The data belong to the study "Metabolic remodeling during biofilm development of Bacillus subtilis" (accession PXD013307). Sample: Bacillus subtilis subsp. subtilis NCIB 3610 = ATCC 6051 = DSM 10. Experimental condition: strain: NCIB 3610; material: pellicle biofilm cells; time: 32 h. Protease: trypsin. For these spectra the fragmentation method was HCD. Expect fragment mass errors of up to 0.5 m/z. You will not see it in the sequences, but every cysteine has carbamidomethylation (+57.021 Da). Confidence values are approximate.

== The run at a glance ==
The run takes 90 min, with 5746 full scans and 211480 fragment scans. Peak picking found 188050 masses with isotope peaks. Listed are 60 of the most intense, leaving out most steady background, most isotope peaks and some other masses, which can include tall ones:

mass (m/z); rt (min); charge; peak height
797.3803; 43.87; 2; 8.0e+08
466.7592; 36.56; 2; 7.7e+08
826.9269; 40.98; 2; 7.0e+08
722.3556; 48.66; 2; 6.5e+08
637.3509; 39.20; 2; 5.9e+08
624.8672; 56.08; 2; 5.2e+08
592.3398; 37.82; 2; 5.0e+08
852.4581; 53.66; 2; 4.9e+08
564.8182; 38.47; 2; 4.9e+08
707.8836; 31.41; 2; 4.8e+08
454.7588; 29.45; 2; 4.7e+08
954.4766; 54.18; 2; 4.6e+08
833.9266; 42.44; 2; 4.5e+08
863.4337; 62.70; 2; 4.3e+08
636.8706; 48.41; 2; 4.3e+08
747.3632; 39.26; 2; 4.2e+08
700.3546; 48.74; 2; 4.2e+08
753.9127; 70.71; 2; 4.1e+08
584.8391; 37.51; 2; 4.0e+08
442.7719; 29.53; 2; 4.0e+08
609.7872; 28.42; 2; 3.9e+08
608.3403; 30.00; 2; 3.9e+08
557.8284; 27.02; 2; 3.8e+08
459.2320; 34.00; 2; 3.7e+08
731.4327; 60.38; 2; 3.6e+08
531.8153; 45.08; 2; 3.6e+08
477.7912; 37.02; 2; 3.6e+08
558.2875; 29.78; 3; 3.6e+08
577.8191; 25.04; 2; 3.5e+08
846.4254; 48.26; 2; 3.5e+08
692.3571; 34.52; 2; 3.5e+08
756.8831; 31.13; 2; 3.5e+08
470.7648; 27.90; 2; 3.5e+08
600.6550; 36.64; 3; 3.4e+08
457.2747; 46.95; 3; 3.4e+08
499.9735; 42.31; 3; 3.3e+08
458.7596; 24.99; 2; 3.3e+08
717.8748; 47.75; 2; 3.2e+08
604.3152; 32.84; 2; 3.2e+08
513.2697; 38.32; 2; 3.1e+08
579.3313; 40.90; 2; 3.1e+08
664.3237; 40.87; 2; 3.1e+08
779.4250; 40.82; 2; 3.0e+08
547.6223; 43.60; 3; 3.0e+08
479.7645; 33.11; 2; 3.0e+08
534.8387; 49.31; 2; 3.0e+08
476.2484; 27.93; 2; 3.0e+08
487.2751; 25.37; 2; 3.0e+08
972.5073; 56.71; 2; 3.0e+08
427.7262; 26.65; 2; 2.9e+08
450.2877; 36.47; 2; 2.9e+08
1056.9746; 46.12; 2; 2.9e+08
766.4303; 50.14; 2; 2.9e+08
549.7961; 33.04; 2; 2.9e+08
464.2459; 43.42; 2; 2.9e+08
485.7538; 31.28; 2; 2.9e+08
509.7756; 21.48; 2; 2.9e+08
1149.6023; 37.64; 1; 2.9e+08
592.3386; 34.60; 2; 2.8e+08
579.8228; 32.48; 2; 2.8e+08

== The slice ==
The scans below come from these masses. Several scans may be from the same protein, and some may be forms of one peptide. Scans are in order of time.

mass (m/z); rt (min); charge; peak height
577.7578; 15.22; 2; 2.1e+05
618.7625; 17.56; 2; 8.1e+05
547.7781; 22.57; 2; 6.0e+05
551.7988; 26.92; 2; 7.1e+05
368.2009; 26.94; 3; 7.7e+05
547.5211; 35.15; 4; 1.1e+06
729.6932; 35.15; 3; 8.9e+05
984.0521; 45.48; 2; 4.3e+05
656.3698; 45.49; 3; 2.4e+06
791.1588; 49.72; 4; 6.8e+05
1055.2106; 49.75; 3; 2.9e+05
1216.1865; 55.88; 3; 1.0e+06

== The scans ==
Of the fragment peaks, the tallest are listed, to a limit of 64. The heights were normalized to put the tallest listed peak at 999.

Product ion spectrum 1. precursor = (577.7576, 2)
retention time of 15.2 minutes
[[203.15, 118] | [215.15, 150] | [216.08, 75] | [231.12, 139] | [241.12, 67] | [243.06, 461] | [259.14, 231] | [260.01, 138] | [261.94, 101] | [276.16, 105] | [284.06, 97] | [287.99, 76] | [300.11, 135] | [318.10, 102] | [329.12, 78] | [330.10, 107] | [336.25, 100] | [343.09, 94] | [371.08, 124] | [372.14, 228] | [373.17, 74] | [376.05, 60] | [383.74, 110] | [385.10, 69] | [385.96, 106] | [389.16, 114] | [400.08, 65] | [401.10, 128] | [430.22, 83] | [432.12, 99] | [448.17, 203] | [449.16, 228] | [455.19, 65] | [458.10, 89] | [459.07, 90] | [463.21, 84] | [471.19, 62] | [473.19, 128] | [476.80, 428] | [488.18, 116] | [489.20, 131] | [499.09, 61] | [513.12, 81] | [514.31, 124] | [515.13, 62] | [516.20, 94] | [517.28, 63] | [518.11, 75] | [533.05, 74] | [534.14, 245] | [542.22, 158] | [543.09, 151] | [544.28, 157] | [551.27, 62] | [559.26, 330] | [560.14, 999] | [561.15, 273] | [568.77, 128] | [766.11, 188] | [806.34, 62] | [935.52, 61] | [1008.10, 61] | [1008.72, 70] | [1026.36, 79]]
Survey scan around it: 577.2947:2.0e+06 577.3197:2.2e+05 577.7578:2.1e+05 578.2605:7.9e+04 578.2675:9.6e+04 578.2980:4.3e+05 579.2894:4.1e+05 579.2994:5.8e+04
Interpreted peaks:
mz,ion
203.15,b2
261.94,y2
371.08,b4-H2O
376.05,y3
383.74,y6++
389.16,b4
448.17,y7++ or a5
458.10,b5-H2O
476.80,y8++
514.31,y4-H2O
534.14,y9++
568.77,prec-H2O++
766.11,y6
Assignment: SDGESFRNDK
How sure: secure, 99%
Protein: Toxin YobL (yobL, O34330)

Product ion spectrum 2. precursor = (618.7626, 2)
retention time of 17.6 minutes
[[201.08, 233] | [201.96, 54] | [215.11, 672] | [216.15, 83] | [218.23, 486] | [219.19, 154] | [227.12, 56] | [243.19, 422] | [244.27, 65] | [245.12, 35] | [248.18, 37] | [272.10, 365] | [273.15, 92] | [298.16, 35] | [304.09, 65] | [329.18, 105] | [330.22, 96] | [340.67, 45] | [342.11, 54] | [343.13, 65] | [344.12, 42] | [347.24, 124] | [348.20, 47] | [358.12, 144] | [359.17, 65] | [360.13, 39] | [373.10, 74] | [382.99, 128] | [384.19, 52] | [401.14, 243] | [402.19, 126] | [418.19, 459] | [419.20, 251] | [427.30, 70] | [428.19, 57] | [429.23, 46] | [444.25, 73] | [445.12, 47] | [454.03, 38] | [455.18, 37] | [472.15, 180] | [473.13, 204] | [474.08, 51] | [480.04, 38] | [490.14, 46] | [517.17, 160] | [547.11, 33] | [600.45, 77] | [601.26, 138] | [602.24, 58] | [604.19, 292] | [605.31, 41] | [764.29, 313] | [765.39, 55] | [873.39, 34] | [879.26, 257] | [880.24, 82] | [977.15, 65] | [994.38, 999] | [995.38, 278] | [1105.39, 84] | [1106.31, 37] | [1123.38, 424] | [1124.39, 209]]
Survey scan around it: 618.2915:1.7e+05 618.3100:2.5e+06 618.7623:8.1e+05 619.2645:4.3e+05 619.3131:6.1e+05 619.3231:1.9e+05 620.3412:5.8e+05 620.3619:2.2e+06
Interpreted peaks:
mz,ion
215.11,a2
243.19,b2
304.09,y2
358.12,b3
401.14,y3-NH3
418.19,y3
473.13,b4
474.08,b4 iso1
517.17,y4
604.19,y5
605.31,y5 iso1
764.29,y6
765.39,y6 iso1
879.26,y7
880.24,y7 iso1
994.38,y8
995.38,y8 iso1
1105.39,y9-H2O
1123.38,y9
1124.39,y9 iso1
Assignment: IEDDCSVNER
How sure: secure, 99%
Protein: Uncharacterized protein YqaC (yqaC, P45900)

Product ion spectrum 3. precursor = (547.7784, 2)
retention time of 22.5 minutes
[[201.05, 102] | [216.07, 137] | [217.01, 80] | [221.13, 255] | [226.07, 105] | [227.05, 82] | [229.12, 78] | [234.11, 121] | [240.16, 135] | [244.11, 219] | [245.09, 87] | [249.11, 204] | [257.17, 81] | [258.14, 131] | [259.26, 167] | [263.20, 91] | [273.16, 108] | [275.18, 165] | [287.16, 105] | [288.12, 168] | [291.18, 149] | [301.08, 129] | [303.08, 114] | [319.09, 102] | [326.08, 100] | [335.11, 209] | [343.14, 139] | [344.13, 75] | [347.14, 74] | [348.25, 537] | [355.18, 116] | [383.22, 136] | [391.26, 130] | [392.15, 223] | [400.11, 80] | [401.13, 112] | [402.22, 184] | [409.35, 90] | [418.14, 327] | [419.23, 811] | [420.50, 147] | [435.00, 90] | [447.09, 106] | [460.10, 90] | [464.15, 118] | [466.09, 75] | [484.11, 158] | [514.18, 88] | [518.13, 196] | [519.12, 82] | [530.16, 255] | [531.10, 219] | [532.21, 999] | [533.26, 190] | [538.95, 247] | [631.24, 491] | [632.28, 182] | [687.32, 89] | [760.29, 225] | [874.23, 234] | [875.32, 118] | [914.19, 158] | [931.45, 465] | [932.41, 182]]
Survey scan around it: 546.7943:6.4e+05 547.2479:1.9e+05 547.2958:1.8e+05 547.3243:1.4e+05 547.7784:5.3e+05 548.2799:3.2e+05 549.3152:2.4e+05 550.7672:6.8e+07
Interpreted peaks:
mz,ion
216.07,y2-H2O
221.13,b2
234.11,y2
273.16,y3-H2O
291.18,y3
335.11,b3
348.25,y4
419.23,y5
447.09,b4-NH3
464.15,b4
466.09,y10++
532.21,y6
533.26,y6 iso1
538.95,prec-H2O++
631.24,y7
632.28,y7 iso1
760.29,y8
874.23,y9
875.32,y9 iso1
931.45,y10
932.41,y10 iso1
Assignment: YGNEVLAGGSK
How sure: secure, 99%
Protein: Uncharacterized protein YqaC (yqaC, P45900)

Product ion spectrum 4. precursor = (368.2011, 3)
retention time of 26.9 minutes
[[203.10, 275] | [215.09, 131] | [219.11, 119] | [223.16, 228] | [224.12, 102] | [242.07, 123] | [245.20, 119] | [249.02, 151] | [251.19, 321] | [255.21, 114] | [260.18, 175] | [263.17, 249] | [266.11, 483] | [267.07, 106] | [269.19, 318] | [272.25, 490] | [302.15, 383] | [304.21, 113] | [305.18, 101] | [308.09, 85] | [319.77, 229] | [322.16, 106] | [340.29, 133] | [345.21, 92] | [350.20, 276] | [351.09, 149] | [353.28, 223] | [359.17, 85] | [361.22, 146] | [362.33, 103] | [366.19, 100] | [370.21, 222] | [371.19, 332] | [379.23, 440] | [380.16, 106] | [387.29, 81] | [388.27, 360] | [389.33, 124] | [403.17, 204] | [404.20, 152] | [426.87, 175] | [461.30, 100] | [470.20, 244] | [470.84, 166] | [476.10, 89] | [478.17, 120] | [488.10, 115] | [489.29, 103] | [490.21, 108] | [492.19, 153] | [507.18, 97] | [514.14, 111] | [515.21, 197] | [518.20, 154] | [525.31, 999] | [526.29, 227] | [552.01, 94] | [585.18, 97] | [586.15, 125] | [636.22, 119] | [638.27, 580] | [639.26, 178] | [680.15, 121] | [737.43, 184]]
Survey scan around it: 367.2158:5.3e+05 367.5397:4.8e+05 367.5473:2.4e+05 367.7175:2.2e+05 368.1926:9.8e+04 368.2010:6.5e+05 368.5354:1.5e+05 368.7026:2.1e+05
Interpreted peaks:
mz,ion
251.19,b2
260.18,y2
263.17,y4++
319.77,y5++
366.19,b3
370.21,y3-H2O
371.19,y3-NH3
388.27,y3
389.33,y3 iso1
426.87,y7++
525.31,y4
526.29,y4 iso1
638.27,y5
639.26,y5 iso1
737.43,y6
Assignment: YSDVIHQLK
How sure: secure, 99%
Protein: Toxin YobL (yobL, O34330)

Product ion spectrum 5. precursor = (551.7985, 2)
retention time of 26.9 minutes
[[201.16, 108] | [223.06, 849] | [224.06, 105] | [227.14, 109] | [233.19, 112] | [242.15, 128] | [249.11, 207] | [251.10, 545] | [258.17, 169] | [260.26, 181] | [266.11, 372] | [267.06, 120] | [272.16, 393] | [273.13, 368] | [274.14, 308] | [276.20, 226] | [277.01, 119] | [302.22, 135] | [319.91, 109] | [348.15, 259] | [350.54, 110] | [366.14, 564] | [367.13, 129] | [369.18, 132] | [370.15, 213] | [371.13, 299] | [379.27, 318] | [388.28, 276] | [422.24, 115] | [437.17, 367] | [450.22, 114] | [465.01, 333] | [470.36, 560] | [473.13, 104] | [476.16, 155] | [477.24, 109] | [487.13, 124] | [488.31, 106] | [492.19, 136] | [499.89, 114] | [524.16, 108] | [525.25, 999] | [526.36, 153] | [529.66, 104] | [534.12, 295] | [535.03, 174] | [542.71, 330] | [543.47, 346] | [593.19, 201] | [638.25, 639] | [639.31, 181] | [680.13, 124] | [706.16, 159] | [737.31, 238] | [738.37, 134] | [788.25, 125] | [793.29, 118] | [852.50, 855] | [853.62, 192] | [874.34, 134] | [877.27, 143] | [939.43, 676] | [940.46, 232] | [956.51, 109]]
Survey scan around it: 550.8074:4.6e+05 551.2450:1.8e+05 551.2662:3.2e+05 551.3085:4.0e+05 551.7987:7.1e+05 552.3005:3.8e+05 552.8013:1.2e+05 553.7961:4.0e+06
The same neutral mass as scan 4, in a different charge state and at about the same time. Shared peaks include that scan's b2, b3, y2, y3, y4, y5, y5++ and y6.
Interpreted peaks:
mz,ion
223.06,a2
242.15,y2-H2O
251.10,b2
260.26,y2
319.91,y5++
348.15,b3-H2O
366.14,b3
367.13,b3 iso1
369.18,y6++
370.15,y3-H2O
371.13,y3-NH3
388.28,y3
465.01,b4
470.36,y8++
525.25,y4
526.36,y4 iso1
542.71,prec-H2O++
638.25,y5
639.31,y5 iso1
737.31,y6
738.37,y6 iso1
852.50,y7
853.62,y7 iso1
939.43,y8
940.46,y8 iso1
956.51,b8
Assignment: YSDVIHQLK
How sure: secure, 99%
Protein: Toxin YobL (yobL, O34330)

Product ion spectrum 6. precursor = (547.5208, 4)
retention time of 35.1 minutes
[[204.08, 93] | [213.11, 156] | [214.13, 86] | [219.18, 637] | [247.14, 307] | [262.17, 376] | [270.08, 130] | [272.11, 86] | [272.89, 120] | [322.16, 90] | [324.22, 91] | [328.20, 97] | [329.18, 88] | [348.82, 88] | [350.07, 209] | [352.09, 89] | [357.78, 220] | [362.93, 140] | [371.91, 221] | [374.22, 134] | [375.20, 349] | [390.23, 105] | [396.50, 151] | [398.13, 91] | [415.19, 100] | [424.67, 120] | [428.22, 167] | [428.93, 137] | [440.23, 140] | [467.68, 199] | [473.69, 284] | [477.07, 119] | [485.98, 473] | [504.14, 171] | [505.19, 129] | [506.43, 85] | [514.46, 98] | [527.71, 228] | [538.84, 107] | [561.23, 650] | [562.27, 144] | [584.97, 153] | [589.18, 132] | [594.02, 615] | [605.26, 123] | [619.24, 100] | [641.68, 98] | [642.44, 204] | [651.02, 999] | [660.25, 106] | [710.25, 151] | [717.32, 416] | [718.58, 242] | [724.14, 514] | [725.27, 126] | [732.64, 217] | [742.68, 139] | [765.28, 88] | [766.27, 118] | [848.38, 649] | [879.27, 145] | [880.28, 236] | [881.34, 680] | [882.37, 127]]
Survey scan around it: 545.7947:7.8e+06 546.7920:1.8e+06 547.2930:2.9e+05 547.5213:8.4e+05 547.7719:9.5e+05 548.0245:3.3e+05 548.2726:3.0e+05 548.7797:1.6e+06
Interpreted peaks:
mz,ion
262.17,y2
270.08,b2
371.91,b6++
375.20,y3
485.98,b8++
504.14,b4
561.23,y4
562.27,y4 iso1
594.02,b10++
605.26,b5
651.02,b11++
724.14,y5
725.27,y5 iso1
732.64,b12++
Assignment: RLPHTHLDTDNYYWLDK
How sure: secure, 99%
Protein: Uncharacterized protein YqaC (yqaC, P45900)

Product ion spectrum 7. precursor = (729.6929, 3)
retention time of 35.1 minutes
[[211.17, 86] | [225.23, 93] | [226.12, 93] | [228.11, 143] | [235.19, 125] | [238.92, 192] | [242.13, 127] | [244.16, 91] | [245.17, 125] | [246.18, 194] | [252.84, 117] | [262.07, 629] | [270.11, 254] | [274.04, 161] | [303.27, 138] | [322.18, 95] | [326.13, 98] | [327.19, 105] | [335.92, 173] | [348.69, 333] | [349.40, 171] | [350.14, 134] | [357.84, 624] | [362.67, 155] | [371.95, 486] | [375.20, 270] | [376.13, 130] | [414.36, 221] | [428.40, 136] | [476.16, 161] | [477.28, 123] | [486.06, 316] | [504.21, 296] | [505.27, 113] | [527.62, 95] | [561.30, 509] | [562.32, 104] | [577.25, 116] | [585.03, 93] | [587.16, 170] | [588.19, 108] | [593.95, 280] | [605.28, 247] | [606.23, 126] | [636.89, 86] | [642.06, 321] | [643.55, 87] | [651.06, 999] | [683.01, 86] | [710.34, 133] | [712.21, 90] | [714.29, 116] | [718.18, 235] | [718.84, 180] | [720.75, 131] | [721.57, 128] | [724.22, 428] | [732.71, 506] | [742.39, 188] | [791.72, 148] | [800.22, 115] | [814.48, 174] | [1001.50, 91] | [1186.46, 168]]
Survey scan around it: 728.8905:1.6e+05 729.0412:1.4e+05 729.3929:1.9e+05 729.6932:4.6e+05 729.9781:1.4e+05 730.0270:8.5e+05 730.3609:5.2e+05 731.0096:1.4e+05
Same neutral mass as scan 6, at another charge and at about the same time. Recurring here: scan 6's b8++, b10++, b11++, b12++, y2, y3, y4 and y5.
Interpreted peaks:
mz,ion
242.13,a2
252.84,b4++
262.07,y2
270.11,b2
303.27,b5++
350.14,b3-NH3
357.84,b9+++
362.67,y5++ or b6-H2O++
371.95,b6++
375.20,y3
486.06,b8++
504.21,b4
505.27,b4 iso1
561.30,y4
562.32,y4 iso1
577.25,a5
593.95,b10++
605.28,b5
606.23,b5 iso1
651.06,b11++
724.22,y5
732.71,b12++
742.39,b6
791.72,y12++
1001.50,y7
1186.46,b10
Assignment: RLPHTHLDTDNYYWLDK
How sure: secure, 99%
Protein: Uncharacterized protein YqaC (yqaC, P45900)

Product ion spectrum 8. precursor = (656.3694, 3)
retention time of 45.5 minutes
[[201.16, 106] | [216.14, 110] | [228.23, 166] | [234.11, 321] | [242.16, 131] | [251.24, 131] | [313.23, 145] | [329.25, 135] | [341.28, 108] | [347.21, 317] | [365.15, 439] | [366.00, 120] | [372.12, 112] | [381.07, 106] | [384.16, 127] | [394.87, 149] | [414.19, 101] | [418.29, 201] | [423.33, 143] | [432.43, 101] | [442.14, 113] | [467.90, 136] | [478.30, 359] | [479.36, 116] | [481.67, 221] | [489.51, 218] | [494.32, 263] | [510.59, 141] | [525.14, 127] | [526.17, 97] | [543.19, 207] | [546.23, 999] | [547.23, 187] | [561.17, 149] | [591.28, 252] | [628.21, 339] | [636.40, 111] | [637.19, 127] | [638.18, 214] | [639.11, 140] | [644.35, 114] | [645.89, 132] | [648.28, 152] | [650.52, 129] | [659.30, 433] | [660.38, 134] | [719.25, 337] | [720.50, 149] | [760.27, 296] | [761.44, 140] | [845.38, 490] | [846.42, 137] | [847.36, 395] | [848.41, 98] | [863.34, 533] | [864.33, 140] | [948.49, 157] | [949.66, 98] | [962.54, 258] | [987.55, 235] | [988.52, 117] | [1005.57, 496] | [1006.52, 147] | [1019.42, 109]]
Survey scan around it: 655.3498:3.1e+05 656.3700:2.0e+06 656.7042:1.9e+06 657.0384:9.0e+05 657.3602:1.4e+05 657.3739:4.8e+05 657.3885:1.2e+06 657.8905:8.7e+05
Interpreted peaks:
mz,ion
216.14,y2-H2O
228.23,b2
234.11,y2
347.21,y3
365.15,b3
366.00,b3 iso1
418.29,y4
432.43,b9++
478.30,b4
479.36,b4 iso1
481.67,b10++
510.59,b11++
546.23,y6
547.23,y6 iso1
561.17,b12++
591.28,b5
648.28,b6
650.52,prec-H2O+++
659.30,y7
719.25,b7
760.27,y8
761.44,y8 iso1
845.38,b9-H2O
846.42,b9-H2O iso1
847.36,y9
848.41,y9 iso1
863.34,b9
864.33,b9 iso1
948.49,y10
949.66,y10 iso1
962.54,b10
1005.57,y11
1006.52,y11 iso1
1019.42,b11
Assignment: NIHILGASGVGTSTLGAALSK
How sure: secure, 99%
Protein: Uncharacterized protein YqaC (yqaC, P45900)

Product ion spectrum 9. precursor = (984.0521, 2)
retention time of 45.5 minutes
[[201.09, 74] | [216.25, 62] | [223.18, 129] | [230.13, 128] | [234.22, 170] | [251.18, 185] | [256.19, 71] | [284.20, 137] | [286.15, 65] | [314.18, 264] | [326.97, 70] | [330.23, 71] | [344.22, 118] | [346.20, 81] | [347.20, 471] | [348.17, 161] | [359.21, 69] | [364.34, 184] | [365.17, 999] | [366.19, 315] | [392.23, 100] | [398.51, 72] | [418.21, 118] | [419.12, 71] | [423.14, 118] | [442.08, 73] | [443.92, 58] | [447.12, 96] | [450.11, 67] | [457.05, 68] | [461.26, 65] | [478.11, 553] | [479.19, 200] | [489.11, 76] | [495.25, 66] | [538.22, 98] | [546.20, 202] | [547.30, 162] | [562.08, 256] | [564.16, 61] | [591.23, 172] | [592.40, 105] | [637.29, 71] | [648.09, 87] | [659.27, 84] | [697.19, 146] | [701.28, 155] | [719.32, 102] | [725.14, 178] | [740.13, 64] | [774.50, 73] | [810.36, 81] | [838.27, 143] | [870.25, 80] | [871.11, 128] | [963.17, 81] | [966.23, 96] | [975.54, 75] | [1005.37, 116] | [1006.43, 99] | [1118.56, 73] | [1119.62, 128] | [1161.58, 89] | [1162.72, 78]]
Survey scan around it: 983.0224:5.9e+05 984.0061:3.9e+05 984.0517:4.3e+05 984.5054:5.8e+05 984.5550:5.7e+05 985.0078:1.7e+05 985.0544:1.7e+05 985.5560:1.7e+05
Same neutral mass as scan 8, in a different charge state and at about the same time. Shared peaks include that scan's b6, b7, y2, y3, y4, y6, y7 and y11.
Interpreted peaks:
mz,ion
216.25,y2-H2O
234.22,y2
330.23,y3-NH3
347.20,y3
365.17,b3
366.19,b3 iso1
418.21,y4
450.11,a4
461.26,b4-NH3
478.11,b4
479.19,b4 iso1
489.11,y5
546.20,y6
591.23,b5
648.09,b6
659.27,y7
701.28,b7-H2O
719.32,b7
1005.37,y11
1161.58,y13
1162.72,y13 iso1
Assignment: NIHILGASGVGTSTLGAALSK
How sure: secure, 99%
Protein: Uncharacterized protein YqaC (yqaC, P45900)

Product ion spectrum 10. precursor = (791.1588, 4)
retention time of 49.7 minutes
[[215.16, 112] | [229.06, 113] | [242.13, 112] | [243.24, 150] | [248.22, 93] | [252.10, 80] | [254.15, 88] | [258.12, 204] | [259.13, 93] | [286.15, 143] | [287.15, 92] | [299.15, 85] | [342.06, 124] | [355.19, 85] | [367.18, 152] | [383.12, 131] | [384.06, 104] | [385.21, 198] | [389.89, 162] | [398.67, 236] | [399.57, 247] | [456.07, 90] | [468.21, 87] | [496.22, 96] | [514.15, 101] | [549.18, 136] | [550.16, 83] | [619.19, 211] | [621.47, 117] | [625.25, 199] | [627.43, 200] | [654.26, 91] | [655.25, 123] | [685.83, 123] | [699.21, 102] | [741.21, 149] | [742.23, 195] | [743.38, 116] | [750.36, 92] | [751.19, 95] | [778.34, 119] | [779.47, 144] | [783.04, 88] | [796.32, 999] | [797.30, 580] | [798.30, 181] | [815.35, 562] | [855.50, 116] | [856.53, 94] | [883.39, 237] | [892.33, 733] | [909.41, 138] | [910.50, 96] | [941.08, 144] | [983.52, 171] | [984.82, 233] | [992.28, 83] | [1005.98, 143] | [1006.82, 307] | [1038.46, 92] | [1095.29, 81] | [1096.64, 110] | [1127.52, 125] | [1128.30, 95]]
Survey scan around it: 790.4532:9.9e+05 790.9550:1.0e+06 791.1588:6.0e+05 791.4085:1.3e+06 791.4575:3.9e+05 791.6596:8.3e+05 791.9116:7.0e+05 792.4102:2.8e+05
Interpreted peaks:
mz,ion
248.22,y2
385.21,y3
685.83,b12++
699.21,y6
742.23,b7
743.38,b7 iso1
750.36,b13++
778.34,y7-H2O
796.32,y7
797.30,y7 iso1
815.35,b14++
892.33,b16++
909.41,y8
910.50,y8 iso1
1005.98,b18++ or b27+++
1038.46,y9
Assignment: DGTQINLHHLIQEEPGPMLEIPNSLHTK
How sure: secure, 99%
Protein: Toxin YobL (yobL, O34330)

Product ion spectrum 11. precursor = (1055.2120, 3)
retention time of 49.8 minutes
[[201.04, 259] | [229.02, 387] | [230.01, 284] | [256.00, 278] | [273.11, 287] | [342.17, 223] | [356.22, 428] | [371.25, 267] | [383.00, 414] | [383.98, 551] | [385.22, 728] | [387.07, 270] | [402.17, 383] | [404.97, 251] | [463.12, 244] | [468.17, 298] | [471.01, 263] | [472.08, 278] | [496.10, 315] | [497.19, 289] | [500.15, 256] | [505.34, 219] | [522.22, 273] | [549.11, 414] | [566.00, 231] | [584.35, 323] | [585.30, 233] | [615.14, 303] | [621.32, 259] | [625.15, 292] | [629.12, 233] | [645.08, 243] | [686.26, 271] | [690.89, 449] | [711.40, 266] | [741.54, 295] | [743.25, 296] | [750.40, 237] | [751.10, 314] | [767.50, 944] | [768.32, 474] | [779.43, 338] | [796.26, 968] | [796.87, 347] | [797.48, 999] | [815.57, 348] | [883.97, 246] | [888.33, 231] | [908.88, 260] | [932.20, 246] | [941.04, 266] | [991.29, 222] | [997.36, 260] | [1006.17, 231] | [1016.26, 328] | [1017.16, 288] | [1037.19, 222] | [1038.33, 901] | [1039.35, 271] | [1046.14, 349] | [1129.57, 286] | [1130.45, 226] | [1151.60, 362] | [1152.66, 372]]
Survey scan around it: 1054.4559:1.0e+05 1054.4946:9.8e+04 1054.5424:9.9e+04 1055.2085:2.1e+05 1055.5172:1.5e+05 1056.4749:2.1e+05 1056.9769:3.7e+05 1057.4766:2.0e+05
Interpreted peaks:
mz,ion
256.00,b3-H2O
385.22,y3
402.17,b4
629.12,b6
750.40,b13++
767.50,y14++
796.26,y7
1006.17,b18++ or b27+++
1016.26,b9 or y27+++
1038.33,y9
1039.35,y9 iso1
1129.57,b10
1130.45,b10 iso1
1151.60,y10
Assignment: DGTQINLHHLIQEEPGPMLEIPNSLHTK with an M+2 precursor
How sure: probable, 85%
Also possible: another sequence or form, outside chance, 15%
Protein: Toxin YobL (yobL, O34330)

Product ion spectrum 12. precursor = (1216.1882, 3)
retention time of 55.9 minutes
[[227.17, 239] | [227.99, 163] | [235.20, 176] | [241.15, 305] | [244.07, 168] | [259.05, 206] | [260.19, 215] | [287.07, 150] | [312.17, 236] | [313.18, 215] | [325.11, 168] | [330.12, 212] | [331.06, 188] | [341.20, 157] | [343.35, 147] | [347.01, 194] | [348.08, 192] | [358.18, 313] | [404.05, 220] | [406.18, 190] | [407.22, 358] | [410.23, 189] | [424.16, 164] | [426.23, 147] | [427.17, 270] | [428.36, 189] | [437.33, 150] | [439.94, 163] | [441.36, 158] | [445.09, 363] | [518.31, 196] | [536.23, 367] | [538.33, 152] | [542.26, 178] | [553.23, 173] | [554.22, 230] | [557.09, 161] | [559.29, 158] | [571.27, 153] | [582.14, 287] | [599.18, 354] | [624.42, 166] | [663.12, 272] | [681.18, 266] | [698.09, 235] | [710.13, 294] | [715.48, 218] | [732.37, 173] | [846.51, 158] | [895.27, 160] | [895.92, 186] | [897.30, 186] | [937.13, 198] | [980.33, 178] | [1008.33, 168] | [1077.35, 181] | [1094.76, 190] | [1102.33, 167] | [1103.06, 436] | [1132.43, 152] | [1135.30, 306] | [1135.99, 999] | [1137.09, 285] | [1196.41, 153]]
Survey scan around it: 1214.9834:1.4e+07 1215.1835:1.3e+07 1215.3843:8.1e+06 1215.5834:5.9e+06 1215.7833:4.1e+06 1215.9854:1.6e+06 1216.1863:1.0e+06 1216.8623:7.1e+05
Interpreted peaks:
mz,ion
241.15,b3-H2O
259.05,b3
260.19,y2
330.12,b4
358.18,b8++
407.22,y3
426.23,y6++
445.09,b5
518.31,y4-H2O
536.23,y4
559.29,b6
599.18,b7-NH3
980.33,y7
1135.99,y19++
Assignment: NGSADNGVSSFDPEPASAAYQSHFDDEWEEFLK
How sure: probable, 90%
Protein: Protein LiaI (liaI, O32202)

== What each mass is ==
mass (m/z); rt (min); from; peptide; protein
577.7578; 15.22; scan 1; SDGESFRNDK; yobL
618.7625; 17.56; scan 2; IEDDCSVNER; yqaC
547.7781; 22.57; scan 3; YGNEVLAGGSK; yqaC
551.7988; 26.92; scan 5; YSDVIHQLK; yobL
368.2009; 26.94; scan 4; YSDVIHQLK; yobL
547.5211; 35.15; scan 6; RLPHTHLDTDNYYWLDK; yqaC
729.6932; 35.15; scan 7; RLPHTHLDTDNYYWLDK; yqaC
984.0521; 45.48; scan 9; NIHILGASGVGTSTLGAALSK; yqaC
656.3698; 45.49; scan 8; NIHILGASGVGTSTLGAALSK; yqaC
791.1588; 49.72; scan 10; DGTQINLHHLIQEEPGPMLEIPNSLHTK; yobL
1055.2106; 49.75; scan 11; DGTQINLHHLIQEEPGPMLEIPNSLHTK with an M+2 precursor; yobL
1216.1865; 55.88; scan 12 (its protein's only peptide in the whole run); NGSADNGVSSFDPEPASAAYQSHFDDEWEEFLK; liaI (rests on one peptide)

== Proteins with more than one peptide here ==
- Scans 1, 4, 5, 10 and 11: 3 peptides of Toxin YobL (yobL, O34330). These scans cover residues 529-575 of its 600 residues.
- Scans 2, 3, 6, 7, 8 and 9: 4 peptides of Uncharacterized protein YqaC (yqaC, P45900). These scans cover residues 4-41, 107-117 and 158-167 of its 178 residues.